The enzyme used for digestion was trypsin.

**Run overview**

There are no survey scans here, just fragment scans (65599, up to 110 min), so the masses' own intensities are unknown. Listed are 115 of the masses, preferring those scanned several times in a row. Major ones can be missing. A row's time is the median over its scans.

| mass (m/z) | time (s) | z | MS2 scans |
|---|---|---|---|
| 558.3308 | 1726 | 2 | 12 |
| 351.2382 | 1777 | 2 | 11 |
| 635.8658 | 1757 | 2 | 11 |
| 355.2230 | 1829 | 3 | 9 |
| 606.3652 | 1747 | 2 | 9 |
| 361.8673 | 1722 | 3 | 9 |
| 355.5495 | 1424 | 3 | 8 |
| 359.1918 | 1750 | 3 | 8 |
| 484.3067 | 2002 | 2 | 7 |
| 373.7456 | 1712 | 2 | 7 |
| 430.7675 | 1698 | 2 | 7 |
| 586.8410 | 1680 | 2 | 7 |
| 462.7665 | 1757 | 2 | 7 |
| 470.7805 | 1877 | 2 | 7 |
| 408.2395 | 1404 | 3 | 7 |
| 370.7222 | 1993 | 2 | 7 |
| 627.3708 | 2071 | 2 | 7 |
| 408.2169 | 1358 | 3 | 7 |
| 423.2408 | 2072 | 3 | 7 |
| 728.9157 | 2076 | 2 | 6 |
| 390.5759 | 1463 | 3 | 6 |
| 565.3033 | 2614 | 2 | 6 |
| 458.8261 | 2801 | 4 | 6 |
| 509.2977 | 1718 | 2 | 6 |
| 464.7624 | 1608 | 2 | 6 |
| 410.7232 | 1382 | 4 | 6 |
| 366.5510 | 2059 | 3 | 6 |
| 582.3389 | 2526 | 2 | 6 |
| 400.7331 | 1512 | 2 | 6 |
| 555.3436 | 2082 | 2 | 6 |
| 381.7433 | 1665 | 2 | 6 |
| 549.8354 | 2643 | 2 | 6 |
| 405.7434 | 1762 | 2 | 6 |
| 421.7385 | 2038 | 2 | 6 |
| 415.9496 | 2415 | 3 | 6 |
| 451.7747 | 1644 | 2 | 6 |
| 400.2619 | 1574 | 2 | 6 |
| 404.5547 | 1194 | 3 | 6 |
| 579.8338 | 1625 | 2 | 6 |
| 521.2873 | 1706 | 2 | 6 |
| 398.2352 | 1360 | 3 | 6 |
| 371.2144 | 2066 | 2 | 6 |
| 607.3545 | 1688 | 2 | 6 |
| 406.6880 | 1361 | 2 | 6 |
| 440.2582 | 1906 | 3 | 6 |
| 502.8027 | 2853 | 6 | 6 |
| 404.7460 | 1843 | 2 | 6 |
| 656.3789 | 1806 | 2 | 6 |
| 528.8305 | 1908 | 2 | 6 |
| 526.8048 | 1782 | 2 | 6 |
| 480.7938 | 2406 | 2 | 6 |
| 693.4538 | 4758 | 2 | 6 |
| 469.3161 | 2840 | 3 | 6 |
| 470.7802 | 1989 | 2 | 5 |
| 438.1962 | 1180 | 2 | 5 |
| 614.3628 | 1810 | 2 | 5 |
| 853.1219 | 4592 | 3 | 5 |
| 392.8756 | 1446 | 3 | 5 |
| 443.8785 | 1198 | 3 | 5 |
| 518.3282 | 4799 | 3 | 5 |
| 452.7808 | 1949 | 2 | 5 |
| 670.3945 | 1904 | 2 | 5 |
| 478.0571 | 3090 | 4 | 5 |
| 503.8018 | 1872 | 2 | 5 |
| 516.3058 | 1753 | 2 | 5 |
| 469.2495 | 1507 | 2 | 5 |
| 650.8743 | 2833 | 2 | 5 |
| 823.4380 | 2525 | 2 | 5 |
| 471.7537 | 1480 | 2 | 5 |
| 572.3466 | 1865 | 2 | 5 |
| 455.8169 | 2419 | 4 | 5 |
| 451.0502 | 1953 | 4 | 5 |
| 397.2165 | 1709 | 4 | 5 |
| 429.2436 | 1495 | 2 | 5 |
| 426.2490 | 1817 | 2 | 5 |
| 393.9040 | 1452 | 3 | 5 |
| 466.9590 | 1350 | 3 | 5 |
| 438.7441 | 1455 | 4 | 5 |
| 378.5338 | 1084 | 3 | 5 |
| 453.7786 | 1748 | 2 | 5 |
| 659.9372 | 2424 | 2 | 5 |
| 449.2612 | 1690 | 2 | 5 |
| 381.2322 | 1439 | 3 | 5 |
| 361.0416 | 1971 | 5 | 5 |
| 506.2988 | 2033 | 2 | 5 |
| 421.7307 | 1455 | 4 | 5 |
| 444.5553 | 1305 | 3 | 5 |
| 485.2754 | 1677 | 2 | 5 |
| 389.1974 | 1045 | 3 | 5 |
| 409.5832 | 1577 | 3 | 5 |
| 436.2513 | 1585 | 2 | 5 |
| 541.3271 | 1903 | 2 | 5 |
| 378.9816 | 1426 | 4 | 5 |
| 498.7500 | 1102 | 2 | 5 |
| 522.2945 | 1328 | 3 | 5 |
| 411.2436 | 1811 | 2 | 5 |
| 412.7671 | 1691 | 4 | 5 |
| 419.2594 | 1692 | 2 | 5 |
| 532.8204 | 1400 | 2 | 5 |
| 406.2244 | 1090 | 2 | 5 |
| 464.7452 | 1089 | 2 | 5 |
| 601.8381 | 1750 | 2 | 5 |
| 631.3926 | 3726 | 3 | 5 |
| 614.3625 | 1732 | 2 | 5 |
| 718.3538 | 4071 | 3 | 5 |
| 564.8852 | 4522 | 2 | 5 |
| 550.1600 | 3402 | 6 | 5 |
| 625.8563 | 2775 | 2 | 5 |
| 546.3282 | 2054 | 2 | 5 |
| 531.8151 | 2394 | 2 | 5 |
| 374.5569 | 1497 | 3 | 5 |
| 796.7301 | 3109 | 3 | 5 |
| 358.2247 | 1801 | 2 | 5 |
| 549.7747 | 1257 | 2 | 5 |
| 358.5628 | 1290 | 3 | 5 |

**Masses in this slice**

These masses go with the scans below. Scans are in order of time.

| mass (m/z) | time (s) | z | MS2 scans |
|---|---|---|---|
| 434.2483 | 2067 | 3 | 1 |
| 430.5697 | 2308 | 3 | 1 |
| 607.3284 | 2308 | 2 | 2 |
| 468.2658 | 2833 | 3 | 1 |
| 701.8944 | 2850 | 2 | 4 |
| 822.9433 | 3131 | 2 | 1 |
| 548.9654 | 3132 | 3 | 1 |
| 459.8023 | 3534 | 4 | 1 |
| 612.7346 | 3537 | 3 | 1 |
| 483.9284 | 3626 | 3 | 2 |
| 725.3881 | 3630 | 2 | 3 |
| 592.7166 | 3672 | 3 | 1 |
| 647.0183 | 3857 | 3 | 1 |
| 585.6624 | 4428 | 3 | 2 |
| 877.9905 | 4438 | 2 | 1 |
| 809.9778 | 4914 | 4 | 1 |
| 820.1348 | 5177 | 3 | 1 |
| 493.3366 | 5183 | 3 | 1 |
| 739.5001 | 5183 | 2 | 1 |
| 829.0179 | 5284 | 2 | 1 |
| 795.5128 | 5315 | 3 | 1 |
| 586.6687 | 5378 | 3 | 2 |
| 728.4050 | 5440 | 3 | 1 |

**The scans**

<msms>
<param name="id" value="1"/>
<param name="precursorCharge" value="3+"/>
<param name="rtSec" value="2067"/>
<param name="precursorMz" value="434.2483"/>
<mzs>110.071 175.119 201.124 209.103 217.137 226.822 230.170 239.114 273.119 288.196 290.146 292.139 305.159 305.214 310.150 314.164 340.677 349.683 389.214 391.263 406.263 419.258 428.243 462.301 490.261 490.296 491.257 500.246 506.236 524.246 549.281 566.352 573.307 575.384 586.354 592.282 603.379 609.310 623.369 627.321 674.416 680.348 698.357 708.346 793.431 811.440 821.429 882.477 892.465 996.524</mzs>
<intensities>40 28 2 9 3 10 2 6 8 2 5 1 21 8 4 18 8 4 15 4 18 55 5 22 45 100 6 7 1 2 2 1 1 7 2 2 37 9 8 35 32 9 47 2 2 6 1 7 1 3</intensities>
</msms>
Top candidate: [TMTpro]-NAIAHTVDR (high)
Annotated peaks: b2 (490.296), b1 (419.258), y6 (698.357), y4 (490.261), immonium H (110.071), b3 (603.379), y5 (627.321), b4 (674.416), y1 (175.119), a2 (462.301), y5-H2O(2+) (305.159), y5(2+) (314.164), y3 (389.214), internal AH (209.103), y6-H2O (680.348), y5-H2O (609.310), intact tag (305.214), y2-NH3 (273.119), y6-H2O(2+) (340.677), a3 (575.384), y8 (882.477), y7 (811.440), internal HT (239.114), prec-H2O(3+) (428.243), y2 (290.146), internal AHT (310.150), y6(2+) (349.683), a1 (391.263), internal TV (201.124), y7-H2O (793.431), b3-NH3 (586.354), internal AHT-H2O (292.139)

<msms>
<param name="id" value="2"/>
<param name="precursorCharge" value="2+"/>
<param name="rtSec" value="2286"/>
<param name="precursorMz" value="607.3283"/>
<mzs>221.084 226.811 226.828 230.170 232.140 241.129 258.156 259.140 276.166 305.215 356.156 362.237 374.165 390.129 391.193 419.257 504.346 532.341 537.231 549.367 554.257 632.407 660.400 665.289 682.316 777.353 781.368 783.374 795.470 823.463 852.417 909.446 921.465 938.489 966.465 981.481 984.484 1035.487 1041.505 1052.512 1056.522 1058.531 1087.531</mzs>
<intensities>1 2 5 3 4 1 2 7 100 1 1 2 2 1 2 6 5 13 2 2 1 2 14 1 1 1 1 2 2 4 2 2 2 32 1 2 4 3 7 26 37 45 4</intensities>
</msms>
Top candidate: [TMTpro]-GGIQYDTR (high)
Annotated peaks: y2 (276.166), b6 (938.489), b4 (660.400), b3 (532.341), y2-NH3 (259.140), b2 (419.257), a3 (504.346), b5 (823.463), b1 (362.237), y3-NH3 (374.165), a4 (632.407), y7 (852.417), y2-H2O (258.156), b6-NH3 (921.465), y4-NH3 (537.231), y3 (391.193), a5 (795.470), y5 (682.316), y4 (554.257), intact tag (305.215), y5-NH3 (665.289)

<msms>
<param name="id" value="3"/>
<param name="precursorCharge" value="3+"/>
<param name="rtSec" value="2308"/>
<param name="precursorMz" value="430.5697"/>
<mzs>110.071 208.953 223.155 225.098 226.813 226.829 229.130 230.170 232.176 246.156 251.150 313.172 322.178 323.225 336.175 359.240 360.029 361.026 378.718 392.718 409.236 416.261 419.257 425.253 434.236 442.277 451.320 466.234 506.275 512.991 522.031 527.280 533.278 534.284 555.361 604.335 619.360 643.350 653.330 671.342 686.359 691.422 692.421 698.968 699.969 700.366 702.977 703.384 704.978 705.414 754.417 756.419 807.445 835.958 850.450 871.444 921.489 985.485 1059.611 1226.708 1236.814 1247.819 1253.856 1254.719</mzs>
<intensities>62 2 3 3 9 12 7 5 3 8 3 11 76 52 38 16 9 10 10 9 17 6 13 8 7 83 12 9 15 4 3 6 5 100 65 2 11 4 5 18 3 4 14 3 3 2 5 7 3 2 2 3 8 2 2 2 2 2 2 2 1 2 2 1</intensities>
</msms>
Top candidate: [TMTpro]-NDHLM[Oxidation]LAR (high)
Annotated peaks: b2 (534.284), y4-CH4SO (442.277), y5-CH4SO (555.361), immonium H (110.071), b3(2+) (336.175), b3 (671.342), prec-CH4SO(3+) (409.236), y3 (359.240), y4 (506.275), y6-CH4SO (692.421), b1 (419.257), y5 (619.360), b4(2+) (392.718), b5(2+) (466.234), y7-CH4SO (807.445), y2 (246.156), y2-NH3 (229.130), b3-H2O (653.330), a3 (643.350), internal HL-CO (223.155), y6 (756.419), internal HL (251.150), y7 (871.444)

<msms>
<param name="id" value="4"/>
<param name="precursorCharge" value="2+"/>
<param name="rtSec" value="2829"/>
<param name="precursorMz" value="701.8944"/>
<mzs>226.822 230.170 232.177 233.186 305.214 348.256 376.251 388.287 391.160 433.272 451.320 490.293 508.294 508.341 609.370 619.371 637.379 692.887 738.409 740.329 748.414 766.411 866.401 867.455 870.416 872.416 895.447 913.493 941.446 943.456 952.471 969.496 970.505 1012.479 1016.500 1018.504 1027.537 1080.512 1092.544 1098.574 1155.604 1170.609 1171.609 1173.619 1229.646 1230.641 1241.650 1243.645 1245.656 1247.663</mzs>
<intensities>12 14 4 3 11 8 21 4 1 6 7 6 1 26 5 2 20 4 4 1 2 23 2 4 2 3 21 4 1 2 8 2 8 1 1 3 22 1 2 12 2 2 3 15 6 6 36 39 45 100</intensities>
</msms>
Top candidate: [TMTpro]-AGGFEEGK[TMTpro] (high)
Annotated peaks: y2 (508.341), b5 (766.411), y7 (1027.537), b1 (376.251), b6 (895.447), y3 (637.379), intact tag (305.214), b7 (952.471), a1 (348.256), y1 (451.320), b2 (433.272), b3 (490.293), prec-H2O(2+) (692.887), y5 (913.493), a5 (738.409), a6 (867.455), y3-H2O (619.371), y4-H2O (748.414), internal GGFE (391.160)

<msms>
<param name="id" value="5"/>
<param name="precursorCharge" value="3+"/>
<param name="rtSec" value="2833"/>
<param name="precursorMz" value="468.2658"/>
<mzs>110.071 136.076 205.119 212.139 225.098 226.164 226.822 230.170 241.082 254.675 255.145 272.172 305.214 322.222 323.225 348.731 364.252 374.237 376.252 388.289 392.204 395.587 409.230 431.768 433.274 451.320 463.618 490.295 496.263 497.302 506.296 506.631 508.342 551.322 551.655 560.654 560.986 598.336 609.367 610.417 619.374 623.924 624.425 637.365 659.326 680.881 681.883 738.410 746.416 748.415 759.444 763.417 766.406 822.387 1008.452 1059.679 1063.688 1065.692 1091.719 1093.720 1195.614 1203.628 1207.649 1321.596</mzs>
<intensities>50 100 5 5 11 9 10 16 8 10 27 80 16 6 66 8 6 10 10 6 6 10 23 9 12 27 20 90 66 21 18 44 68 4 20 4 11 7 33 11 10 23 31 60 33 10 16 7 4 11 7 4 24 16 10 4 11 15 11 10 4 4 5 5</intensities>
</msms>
Same neutral mass as scan 4, at another charge and at about the same time. Shared peaks include that scan's b1, b2, b3, b5, y1 and y2.
Top candidate: [TMTpro]-AGGFEEGK[TMTpro] (high)
Annotated peaks: b3 (490.295), y2 (508.342), b4 (637.365), a4 (609.367), y1 (451.320), b5 (766.406), intact tag (305.214), b2 (433.274), y4-H2O (748.415), y2(2+) (254.675), b1 (376.252), y3-H2O (619.374), y1(2+) (226.164), a5 (738.410)

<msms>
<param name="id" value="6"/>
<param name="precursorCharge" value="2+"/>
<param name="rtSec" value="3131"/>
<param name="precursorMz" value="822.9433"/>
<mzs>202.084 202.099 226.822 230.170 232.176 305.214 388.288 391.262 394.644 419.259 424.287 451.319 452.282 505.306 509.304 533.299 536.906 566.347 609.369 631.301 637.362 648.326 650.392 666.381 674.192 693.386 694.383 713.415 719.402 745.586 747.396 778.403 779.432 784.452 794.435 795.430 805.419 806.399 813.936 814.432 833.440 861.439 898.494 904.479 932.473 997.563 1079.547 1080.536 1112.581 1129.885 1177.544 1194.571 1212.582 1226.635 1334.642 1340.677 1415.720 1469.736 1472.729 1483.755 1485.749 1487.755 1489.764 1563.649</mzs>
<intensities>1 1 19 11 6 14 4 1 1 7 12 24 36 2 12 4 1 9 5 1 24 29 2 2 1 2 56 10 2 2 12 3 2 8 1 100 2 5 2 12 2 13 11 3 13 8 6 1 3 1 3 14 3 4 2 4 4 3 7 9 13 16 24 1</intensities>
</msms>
Top candidate: [TMTpro]-NNDVNAFDK[TMTpro] (high)
Annotated peaks: b3 (648.326), y1 (451.319), intact tag (305.214), b8 (1194.571), b6 (932.473), b5 (861.439), b4 (747.396), prec-NH3(2+) (814.432), y5 (898.494), y3 (713.415), y2 (566.347), y4 (784.452), y6 (997.563), b1 (419.259), b7 (1079.547), b2 (533.299), y8 (1226.635), a6 (904.479), b8-NH3 (1177.544), y7 (1112.581), prec-H2O(2+) (813.936), a4 (719.402), a5 (833.440), a2 (505.306), b3-NH3 (631.301), a1 (391.262)

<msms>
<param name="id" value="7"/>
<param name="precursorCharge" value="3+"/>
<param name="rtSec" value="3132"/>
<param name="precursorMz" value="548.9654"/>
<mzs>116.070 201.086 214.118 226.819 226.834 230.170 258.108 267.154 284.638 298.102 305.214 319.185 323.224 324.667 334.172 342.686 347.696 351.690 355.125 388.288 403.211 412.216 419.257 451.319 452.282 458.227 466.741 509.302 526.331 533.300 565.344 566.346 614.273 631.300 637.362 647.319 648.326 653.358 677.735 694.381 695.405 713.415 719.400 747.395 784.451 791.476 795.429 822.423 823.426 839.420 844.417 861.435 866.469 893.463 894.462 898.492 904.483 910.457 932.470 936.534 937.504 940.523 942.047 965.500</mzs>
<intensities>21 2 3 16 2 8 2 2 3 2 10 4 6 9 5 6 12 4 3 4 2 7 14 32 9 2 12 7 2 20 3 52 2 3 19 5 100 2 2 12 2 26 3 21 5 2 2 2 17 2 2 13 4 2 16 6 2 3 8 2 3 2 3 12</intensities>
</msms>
The same neutral mass as scan 6, in a different charge state and at about the same time. Shared peaks include scan 6's b4, b5, b6, y1, y2, y3, y4 and y5.
Top candidate: [TMTpro]-NNDVNAFDK[TMTpro] (high)
Annotated peaks: b3 (648.326), y2 (566.346), y1 (451.319), y3 (713.415), b4 (747.395), b2 (533.300), b1 (419.257), b5 (861.435), intact tag (305.214), b6 (932.470), y5 (898.492), y4 (784.451), b3-NH3 (631.300), a4 (719.400), internal VN (214.118), a6 (904.483), y3-H2O (695.405), b5-NH3 (844.417)

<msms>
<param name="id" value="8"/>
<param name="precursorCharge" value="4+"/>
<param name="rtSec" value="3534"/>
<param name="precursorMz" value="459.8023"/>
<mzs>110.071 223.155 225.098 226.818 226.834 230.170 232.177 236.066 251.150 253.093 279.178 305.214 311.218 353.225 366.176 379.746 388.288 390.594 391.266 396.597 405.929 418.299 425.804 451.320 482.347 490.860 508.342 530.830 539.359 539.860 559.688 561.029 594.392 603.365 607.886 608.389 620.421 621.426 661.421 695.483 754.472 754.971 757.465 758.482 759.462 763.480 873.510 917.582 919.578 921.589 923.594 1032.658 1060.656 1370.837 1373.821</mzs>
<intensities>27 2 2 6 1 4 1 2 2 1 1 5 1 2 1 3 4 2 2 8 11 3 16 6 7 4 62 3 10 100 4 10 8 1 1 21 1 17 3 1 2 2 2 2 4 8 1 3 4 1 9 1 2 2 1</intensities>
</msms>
Top candidate: [TMTpro]-LK[TMTpro]LDHLGK[TMTpro] (high)
Annotated peaks: b4(2+) (539.860), y2 (508.342), immonium H (110.071), b5(2+) (608.389), y3 (621.426), b2(2+) (425.804), b5(3+) (405.929), b3(2+) (482.347), y1 (451.320), intact tag (305.214), b1 (418.299), y4(2+) (379.746), internal K[TMTpro]LD (661.421), y4 (758.482), internal HL (251.150), internal DH-CO (225.098), internal HL-CO (223.155), internal DH (253.093), internal LDH (366.176), y5 (873.510), y3(2+) (311.218)

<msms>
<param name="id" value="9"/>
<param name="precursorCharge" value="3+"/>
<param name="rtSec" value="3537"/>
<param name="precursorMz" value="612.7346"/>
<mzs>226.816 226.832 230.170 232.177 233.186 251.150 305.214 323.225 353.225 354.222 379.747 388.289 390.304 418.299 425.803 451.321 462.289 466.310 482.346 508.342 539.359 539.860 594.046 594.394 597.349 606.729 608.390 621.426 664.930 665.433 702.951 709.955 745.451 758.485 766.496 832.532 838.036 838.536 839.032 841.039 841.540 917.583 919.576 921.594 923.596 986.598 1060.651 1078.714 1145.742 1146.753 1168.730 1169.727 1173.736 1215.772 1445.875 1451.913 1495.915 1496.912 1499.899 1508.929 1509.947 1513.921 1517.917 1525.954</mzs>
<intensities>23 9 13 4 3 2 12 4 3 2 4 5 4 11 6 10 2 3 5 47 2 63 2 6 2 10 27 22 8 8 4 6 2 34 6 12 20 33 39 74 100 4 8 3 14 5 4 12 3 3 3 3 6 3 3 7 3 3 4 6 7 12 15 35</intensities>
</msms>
The same neutral mass as scan 8, in a different charge state and at about the same time. The peaks in common include that scan's b3(2+), b4(2+), b5(2+), y1, y2, y3, y4 and y4(2+).
Top candidate: [TMTpro]-LK[TMTpro]LDHLGK[TMTpro] (high)
Annotated peaks: b4(2+) (539.860), y2 (508.342), y4 (758.485), b5(2+) (608.390), y3 (621.426), b4 (1078.714), intact tag (305.214), b1 (418.299), y1 (451.321), prec-H2O(3+) (606.729), b6(2+) iso1 (665.433), b6(2+) (664.930), b2(2+) (425.803), y7(2+) (709.955), y6 (986.598), b3(2+) (482.346), a1 (390.304), y4(2+) (379.747), b5 (1215.772)

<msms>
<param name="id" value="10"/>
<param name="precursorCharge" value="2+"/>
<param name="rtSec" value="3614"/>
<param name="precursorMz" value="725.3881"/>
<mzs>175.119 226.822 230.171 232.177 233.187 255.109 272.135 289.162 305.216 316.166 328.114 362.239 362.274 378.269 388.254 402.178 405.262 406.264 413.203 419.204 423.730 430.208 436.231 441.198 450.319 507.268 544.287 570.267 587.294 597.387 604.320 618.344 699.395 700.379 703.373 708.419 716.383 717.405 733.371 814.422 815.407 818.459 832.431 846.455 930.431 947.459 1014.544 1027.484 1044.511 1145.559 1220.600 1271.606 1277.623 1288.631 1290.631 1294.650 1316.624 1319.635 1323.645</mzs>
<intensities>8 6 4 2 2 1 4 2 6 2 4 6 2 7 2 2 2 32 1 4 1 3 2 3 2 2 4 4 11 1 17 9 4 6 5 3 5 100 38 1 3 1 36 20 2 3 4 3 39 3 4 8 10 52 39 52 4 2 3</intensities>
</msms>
Top candidate: [TMTpro]-TPDDLPAFNR (high)
Annotated peaks: y6 (717.405), y9 (1044.511), b4 (733.371), y7 (832.431), b1 (406.264), b5 (846.455), y5 (604.320), y5-NH3 (587.294), b3 (618.344), y1 (175.119), a1 (378.269), y6-NH3 (700.379), intact tag (305.216), prec-H2O(2+) (716.383), b7 (1014.544), internal PDD (328.114), y2-NH3 (272.135), y3-NH3 (419.204), y9-NH3 (1027.484), y7-NH3 (815.407), internal PDDL (441.198), internal PAFN (430.208), y8 (947.459), internal PAF (316.166), y3 (436.231), y8-NH3 (930.431), y2 (289.162), y4 (507.268), a5 (818.459), y7-H2O (814.422)

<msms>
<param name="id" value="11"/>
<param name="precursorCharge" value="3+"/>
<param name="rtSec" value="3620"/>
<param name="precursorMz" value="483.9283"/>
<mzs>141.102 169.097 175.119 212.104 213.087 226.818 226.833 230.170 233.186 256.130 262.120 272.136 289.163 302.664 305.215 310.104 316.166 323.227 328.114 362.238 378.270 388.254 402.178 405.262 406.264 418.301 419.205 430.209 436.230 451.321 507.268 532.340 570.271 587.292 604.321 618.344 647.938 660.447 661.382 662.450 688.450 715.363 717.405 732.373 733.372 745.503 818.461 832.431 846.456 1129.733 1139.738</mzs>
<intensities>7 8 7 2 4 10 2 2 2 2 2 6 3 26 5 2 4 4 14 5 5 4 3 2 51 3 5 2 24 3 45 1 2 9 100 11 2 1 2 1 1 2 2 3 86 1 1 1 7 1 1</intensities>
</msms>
Same neutral mass as scan 10, at another charge and at about the same time. Recurring here: scan 10's b5, y1, y2, y3, y4, y5, y6 and y7.
Top candidate: [TMTpro]-TPDDLPAFNR (high)
Annotated peaks: y5 (604.321), b4 (733.372), b1 (406.264), y4 (507.268), y5(2+) (302.664), y3 (436.230), internal PDD (328.114), b3 (618.344), y5-NH3 (587.292), internal PA (169.097), y1 (175.119), internal PA-CO (141.102), b5 (846.456), y2-NH3 (272.136), intact tag (305.215), y3-NH3 (419.205), a1 (378.270), internal PAF (316.166), internal PD (213.087), y2 (289.163), b4-H2O (715.363), internal FN (262.120), internal PAFN (430.209), y6 (717.405), y7 (832.431), a5 (818.461)

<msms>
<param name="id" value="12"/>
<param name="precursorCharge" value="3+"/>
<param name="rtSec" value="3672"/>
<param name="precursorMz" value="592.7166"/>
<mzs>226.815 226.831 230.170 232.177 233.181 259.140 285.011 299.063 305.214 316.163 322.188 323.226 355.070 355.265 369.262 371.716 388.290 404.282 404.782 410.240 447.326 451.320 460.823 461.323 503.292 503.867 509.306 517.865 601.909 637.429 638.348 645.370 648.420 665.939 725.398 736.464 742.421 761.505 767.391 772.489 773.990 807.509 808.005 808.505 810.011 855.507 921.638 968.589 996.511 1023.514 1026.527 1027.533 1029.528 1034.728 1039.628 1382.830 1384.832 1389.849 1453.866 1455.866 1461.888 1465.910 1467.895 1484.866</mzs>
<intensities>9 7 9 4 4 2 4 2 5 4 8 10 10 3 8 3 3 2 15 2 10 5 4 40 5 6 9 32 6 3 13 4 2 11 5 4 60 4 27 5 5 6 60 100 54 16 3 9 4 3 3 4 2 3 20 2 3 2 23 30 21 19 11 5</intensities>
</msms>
Top candidate: [TMTpro]-K[TMTpro]AIIPAAGLGTR (high)
Annotated peaks: y8 (742.421), b3(2+) (461.323), b4(2+) (517.865), y11 (1039.628), y9 (855.507), b2(2+) (404.782), b8(2+) (665.939), y10 (968.589), b1(2+) (369.262), b6(2+) (601.909), y8-NH3 (725.398), y5 (503.292), intact tag (305.214), y3-NH3 (316.163), y7 (645.370), y8(2+) (371.716), b7(2+) (637.429), b3 (921.638), b4 (1034.728), y2-NH3 (259.140), internal PAAGL (410.240)

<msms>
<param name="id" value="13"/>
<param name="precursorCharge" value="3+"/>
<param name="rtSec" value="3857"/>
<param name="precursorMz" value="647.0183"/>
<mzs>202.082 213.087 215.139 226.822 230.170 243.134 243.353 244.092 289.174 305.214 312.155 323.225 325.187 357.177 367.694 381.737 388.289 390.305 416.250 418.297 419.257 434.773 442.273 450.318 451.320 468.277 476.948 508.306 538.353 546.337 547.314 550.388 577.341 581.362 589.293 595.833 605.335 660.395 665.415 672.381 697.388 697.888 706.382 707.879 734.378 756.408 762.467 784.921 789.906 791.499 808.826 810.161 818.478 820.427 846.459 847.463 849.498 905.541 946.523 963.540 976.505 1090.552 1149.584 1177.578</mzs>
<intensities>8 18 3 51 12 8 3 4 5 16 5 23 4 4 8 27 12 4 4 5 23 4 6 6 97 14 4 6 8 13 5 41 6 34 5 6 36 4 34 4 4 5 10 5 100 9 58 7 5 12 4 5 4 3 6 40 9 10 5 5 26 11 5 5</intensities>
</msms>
Top candidate: [TMTpro]-NWELENSPDVK[TMTpro] (high)
Annotated peaks: b3 (734.378), y1 (451.320), y4 (762.467), y2 (550.388), b4 (847.463), b2 (605.335), y3 (665.415), y4(2+) (381.737), b5 (976.505), b1 (419.257), internal PD (213.087), intact tag (305.214), b6 (1090.552), a3 (706.382), y5 (849.498), internal EL (243.134), internal NS (202.082), a2 (577.341), internal PDV (312.155), y6 (963.540), a7 (1149.584), b7 (1177.578), y6-NH3 (946.523), internal EN (244.092), internal LEN (357.177), y5-H2O(2+) (416.250), internal EL-CO (215.139)

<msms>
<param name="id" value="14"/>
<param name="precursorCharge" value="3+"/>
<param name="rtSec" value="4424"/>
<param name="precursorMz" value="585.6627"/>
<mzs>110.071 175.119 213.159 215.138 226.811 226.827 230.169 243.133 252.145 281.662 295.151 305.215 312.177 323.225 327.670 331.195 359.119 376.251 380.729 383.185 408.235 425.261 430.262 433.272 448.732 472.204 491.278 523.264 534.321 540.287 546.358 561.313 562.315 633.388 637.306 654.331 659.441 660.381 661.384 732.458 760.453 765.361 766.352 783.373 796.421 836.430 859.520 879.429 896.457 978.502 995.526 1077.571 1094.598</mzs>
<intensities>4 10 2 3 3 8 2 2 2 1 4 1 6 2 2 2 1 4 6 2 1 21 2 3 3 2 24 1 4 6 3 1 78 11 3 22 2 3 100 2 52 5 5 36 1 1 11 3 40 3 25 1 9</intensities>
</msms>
Top candidate: [TMTpro]-ADAVVVLENDLHR (high)
Annotated peaks: b4 (661.384), b3 (562.315), b5 (760.453), y7 (896.457), y6 (783.373), y8 (995.526), b2 (491.278), y5 (654.331), y3 (425.261), a4 (633.388), b6 (859.520), y1 (175.119), y9 (1094.598), y2 (312.177), y4 (540.287), y6-H2O (765.361), y6-NH3 (766.352), b1 (376.251), a3 (534.321), y2-NH3 (295.151), immonium H (110.071), y7(2+) (448.732), y8-NH3 (978.502), y5-NH3 (637.306), y7-NH3 (879.429), internal LE-CO (215.138), y6-H2O(2+) (383.185), a5 (732.458), internal LE (243.133), internal VL (213.159), internal LEND (472.204), y5(2+) (327.670), y4-NH3 (523.264), y9-NH3 (1077.571), internal END (359.119), y3-NH3 (408.235), intact tag (305.215)

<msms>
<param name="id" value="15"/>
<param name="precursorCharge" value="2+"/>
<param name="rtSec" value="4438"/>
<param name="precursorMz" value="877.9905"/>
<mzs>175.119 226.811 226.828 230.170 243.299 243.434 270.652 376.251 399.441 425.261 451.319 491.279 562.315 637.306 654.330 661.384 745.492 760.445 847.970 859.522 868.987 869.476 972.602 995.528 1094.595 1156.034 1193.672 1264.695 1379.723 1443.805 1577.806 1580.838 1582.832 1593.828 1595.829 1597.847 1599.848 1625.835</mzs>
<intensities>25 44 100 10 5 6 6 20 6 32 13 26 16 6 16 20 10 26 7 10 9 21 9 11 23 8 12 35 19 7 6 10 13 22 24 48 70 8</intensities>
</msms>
Same neutral mass as scan 14, at another charge and at about the same time. Shared peaks include that scan's b4, b5, b6, y1, y3, y5, y8 and y9.
Top candidate: [TMTpro]-ADAVVVLENDLHR (high)
Annotated peaks: y11 (1264.695), y3 (425.261), b5 (760.445), b2 (491.279), y1 (175.119), y9 (1094.595), prec-NH3(2+) (869.476), b1 (376.251), b4 (661.384), y12 (1379.723), y5 (654.330), b3 (562.315), y10 (1193.672), y8 (995.528), b6 (859.522), b12 (1580.838), b7 (972.602), prec-H2O(2+) (868.987), b11 (1443.805), y5-NH3 (637.306)

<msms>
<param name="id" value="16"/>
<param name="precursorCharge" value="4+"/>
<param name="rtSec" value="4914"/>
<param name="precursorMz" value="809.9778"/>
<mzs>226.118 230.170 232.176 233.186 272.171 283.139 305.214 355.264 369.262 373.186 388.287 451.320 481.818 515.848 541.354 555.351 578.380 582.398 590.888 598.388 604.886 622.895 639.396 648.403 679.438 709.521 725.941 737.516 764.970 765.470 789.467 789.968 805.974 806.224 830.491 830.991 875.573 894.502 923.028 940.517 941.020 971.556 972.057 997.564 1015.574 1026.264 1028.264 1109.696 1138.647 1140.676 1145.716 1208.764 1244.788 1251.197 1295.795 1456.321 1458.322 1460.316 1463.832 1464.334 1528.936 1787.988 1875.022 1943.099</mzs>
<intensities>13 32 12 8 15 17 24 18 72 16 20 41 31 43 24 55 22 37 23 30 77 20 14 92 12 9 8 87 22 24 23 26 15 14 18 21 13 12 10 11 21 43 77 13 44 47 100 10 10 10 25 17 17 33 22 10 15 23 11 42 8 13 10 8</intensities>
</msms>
Top candidate: [TMTpro]-K[TMTpro]PQFVSPGQMGNIVDK[TMTpro]FK[TMTpro] (high)
Annotated peaks: b6(2+) (648.403), b1 (737.516), y12(2+) iso1 (972.057), b5(2+) (604.886), b1(2+) (369.262), b4(2+) (555.351), y3(2+) (515.848), y12(2+) (971.556), y1 (451.320), b3(2+) (481.818), y2 (598.388), b9(2+) iso1 (789.968), y4 (1145.716), y8(2+) iso1 (765.470), intact tag (305.214), b9(2+) (789.467), b6 (1295.795), y8(2+) (764.970), y9(2+) iso1 (830.991), b12(2+) iso1 (941.020), y5(2+) (622.895), y9(2+) (830.491), b5 (1208.764), internal PGQ (283.139), y5 (1244.788), internal PQF (373.186), b6-H2O(2+) (639.396), internal PQ (226.118), y6(2+) (679.438), b12(2+) (940.517), y11(2+) (923.028), b4 (1109.696), a1 (709.521), y8 (1528.936)

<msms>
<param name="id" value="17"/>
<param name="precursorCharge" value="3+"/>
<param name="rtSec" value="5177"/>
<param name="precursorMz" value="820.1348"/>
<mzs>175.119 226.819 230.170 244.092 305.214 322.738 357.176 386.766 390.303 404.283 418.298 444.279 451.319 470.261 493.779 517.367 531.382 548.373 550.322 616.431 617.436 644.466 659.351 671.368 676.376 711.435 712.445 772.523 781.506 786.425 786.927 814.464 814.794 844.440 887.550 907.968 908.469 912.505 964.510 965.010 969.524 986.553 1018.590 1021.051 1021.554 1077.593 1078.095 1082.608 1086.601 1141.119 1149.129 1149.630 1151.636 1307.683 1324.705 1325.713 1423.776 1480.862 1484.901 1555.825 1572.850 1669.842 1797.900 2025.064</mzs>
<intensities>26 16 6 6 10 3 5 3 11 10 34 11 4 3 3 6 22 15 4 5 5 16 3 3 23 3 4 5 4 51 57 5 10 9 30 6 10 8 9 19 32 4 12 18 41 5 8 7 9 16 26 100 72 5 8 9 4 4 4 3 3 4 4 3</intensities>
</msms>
Top candidate: [TMTpro]-ILLQDMVQNIGPRPQYLR (high)
Annotated peaks: y13(2+) iso1 (786.927), y13(2+) (786.425), y17(2+) iso1 (1021.554), b1 (418.298), y8-NH3 (969.524), b5 (887.550), y1 (175.119), y5 (676.376), b2 (531.382), y16(2+) iso1 (965.010), y17(2+) (1021.051), b3 (644.466), b6 (1018.590), a1 (390.303), intact tag (305.214), y15(2+) iso1 (908.469), prec-NH3(3+) iso1 (814.794), y11-NH3 iso1 (1325.713), y16(2+) (964.510), b16-NH3(2+) iso1 (1078.095), y7-NH3 (912.505), y11-NH3 (1324.705), y9-NH3 (1082.608), internal QD (244.092), y15(2+) (907.968), b4 (772.523), b16-NH3(2+) (1077.593), prec-NH3(3+) (814.464), internal LQD (357.176), y14-NH3 (1669.842), y12-NH3 (1423.776), y8 (986.553), y15-NH3 (1797.900), y9(2+) (550.322), y11(2+) (671.368), internal LLQD (470.261), y8(2+) (493.779), y5-NH3 (659.351)

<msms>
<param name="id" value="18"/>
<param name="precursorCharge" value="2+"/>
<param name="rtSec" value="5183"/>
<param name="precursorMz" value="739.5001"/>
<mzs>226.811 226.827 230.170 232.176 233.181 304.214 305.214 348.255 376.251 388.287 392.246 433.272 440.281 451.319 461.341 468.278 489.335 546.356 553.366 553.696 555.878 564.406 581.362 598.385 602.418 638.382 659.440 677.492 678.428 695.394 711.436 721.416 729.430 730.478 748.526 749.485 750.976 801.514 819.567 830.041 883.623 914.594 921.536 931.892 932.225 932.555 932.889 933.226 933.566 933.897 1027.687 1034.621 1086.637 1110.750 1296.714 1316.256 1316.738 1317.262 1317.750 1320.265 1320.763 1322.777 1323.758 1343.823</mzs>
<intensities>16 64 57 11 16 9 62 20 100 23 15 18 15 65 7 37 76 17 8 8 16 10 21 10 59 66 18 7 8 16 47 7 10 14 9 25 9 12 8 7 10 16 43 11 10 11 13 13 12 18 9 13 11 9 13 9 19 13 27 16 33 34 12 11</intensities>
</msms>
Top candidate: [TMTpro]-QILAALIK[TMTpro] (fairly high)
Annotated peaks: y1 (451.319), intact tag (305.214), b3 (659.440), b1 (433.272), b2 (546.356), b6 (914.594), b4 (730.478), b5 (801.514), y2 (564.406), b7 (1027.687), y4 (748.526), y5 (819.567), y3 (677.492)

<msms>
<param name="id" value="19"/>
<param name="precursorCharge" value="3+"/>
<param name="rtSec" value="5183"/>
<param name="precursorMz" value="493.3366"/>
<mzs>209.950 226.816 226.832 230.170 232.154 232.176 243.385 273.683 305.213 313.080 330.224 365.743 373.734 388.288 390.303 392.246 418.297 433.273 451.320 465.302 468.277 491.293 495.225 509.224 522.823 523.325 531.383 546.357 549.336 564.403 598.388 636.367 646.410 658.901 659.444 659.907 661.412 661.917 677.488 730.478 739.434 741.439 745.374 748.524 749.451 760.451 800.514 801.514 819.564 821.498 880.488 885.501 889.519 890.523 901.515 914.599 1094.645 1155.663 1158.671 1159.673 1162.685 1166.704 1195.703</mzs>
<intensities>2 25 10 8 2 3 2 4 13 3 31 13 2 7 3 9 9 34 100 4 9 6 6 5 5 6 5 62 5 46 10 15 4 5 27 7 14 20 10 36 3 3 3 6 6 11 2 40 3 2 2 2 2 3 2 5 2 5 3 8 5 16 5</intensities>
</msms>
The same neutral mass as scan 18, at another charge and at about the same time. Shared peaks include scan 18's b4, b5, b6, y1, y2, y3, y4 and y5.
Top candidate: [TMTpro]-QILAALIK[TMTpro] (high)
Annotated peaks: y1 (451.320), b2 (546.357), y2 (564.403), b5 (801.514), b4 (730.478), b1 (433.273), b3 (659.444), intact tag (305.213), y3 (677.488), y4 (748.524), b6 (914.599), y5 (819.564)

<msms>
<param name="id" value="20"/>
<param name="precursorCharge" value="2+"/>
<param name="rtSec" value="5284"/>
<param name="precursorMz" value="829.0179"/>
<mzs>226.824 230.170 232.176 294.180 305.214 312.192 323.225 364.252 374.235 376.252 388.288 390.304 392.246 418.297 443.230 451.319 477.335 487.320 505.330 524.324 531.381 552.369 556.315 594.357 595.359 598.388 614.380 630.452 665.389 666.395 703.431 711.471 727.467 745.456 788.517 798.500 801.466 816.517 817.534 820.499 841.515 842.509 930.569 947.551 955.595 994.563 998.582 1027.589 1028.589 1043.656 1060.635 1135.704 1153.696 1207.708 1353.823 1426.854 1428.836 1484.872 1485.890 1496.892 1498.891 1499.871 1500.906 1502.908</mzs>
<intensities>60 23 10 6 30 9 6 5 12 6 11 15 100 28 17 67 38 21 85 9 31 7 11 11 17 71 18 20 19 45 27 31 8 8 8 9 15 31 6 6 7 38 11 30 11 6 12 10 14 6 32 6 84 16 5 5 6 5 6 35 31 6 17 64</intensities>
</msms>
Top candidate: [TMTpro]-ILVWNIYK[TMTpro] (high)
Annotated peaks: y1 (451.319), b2 (531.381), intact tag (305.214), b1 (418.297), b3 (630.452), y2 (614.380), a1 (390.304), b5 (930.569), y5 (1027.589), y3 (727.467), y4 (841.515), prec-NH3(2+) (820.499), b6 (1043.656)

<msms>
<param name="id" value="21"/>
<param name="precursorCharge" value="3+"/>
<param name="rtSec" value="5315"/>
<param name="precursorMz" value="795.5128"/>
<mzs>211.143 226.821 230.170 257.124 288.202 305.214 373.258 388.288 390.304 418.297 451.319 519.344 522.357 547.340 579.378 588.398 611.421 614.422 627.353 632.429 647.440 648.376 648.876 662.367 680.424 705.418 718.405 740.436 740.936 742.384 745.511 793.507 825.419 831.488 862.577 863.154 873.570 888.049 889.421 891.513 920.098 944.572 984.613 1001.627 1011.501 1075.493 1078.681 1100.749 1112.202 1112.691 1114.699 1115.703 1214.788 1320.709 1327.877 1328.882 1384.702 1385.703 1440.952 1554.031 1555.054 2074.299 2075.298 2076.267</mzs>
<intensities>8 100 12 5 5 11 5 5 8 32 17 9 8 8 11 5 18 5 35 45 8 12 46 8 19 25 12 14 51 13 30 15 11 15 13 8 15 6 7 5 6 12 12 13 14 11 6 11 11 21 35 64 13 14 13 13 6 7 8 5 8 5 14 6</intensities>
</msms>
Top candidate: [TMTpro]-IENGLLLLNGK[TMTpro]PLLIR (high)
Annotated peaks: b1 (418.297), y5 (611.421), b5 (831.488), y9 iso1 (1328.882), y13(2+) (862.577), y9 (1327.877), y8 (1214.788), b6 (944.572), b4 (718.405), intact tag (305.214), y7 (1100.749), a2 (519.344), y10 (1440.952), a1 (390.304), b2 (547.340), y11 (1554.031), y2 (288.202)

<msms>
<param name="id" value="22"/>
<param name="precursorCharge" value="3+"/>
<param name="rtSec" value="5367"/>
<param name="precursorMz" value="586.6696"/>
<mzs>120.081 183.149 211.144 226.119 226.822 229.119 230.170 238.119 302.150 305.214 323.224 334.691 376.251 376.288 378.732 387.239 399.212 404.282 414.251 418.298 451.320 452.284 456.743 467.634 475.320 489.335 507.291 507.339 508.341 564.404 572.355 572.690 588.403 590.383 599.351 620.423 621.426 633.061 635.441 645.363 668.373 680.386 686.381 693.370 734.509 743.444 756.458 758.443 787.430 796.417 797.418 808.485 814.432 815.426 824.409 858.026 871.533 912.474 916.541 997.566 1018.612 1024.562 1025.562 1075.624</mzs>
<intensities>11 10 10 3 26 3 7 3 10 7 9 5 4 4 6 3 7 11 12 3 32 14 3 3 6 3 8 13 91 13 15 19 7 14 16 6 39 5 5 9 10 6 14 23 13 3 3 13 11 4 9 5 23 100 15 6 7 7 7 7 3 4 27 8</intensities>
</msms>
Top candidate: [TMTpro]-AMWMIDAALK[TMTpro] (fairly high)
Annotated peaks: y1 (451.320), b3 (693.370), b4 (824.409), y2 (564.404), b2 (507.291), intact tag (305.214), y3 (635.441), b1 (376.251), a4 (796.417)

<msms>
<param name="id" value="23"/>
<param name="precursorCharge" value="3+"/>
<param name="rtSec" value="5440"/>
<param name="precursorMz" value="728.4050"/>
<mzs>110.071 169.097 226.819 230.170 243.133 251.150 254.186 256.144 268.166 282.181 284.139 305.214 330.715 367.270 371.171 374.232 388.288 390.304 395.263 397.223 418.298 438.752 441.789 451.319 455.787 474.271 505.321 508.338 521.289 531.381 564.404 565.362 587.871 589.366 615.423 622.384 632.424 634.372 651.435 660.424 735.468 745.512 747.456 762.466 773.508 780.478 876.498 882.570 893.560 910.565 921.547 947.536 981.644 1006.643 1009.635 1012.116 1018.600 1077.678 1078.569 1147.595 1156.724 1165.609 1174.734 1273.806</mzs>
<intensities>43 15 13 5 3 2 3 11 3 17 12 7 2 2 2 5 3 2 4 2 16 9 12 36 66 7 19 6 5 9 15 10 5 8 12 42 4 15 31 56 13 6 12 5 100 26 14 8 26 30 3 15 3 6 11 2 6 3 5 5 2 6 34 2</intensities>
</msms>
Top candidate: [TMTpro]-SELLEAMSPWLGGGK[TMTpro] (high)
Annotated peaks: y4 (622.384), y1 (451.319), b6 (947.536), b3 (634.372), b5 (876.498), y5 (735.468), b4 (747.456), y3 (565.362), intact tag (305.214), y2 (508.338), y7 (1018.600), b8 (1165.609), b7 (1078.569), b8-H2O (1147.595), b2 (521.289), y6 (921.547), internal PWL (397.223), internal SPW (371.171)
Apparently also in the isolation window: [TMTpro]-IIEIHVPAILESLK[TMTpro] [z=3] - b2 (531.381), y2 (564.404), y3 (651.435), b3 (660.424), b4 (773.508), y4 (780.478), y5 (893.560), b5 (910.565), y6 (1006.643), b6 (1009.635), y7 (1077.678), y8 (1174.734), y9 (1273.806)

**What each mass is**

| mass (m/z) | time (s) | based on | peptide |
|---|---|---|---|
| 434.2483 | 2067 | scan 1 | [TMTpro]-NAIAHTVDR |
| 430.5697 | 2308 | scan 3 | [TMTpro]-NDHLM[Oxidation]LAR |
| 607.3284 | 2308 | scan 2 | [TMTpro]-GGIQYDTR |
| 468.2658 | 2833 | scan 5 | [TMTpro]-AGGFEEGK[TMTpro] |
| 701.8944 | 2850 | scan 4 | [TMTpro]-AGGFEEGK[TMTpro] |
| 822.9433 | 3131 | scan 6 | [TMTpro]-NNDVNAFDK[TMTpro] |
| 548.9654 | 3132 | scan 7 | [TMTpro]-NNDVNAFDK[TMTpro] |
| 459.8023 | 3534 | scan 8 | [TMTpro]-LK[TMTpro]LDHLGK[TMTpro] |
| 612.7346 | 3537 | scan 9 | [TMTpro]-LK[TMTpro]LDHLGK[TMTpro] |
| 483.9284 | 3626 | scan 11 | [TMTpro]-TPDDLPAFNR |
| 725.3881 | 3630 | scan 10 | [TMTpro]-TPDDLPAFNR |
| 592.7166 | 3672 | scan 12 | [TMTpro]-K[TMTpro]AIIPAAGLGTR |
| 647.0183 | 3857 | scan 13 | [TMTpro]-NWELENSPDVK[TMTpro] |
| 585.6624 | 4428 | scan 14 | [TMTpro]-ADAVVVLENDLHR |
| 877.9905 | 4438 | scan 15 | [TMTpro]-ADAVVVLENDLHR |
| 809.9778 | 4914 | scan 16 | [TMTpro]-K[TMTpro]PQFVSPGQMGNIVDK[TMTpro]FK[TMTpro] |
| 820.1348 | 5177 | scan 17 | [TMTpro]-ILLQDMVQNIGPRPQYLR |
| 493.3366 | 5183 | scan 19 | [TMTpro]-QILAALIK[TMTpro] |
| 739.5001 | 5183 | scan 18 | [TMTpro]-QILAALIK[TMTpro] |
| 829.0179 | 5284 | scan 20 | [TMTpro]-ILVWNIYK[TMTpro] |
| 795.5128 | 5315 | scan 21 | [TMTpro]-IENGLLLLNGK[TMTpro]PLLIR |
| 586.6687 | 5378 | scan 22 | [TMTpro]-AMWMIDAALK[TMTpro] |
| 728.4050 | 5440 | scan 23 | [TMTpro]-SELLEAMSPWLGGGK[TMTpro] |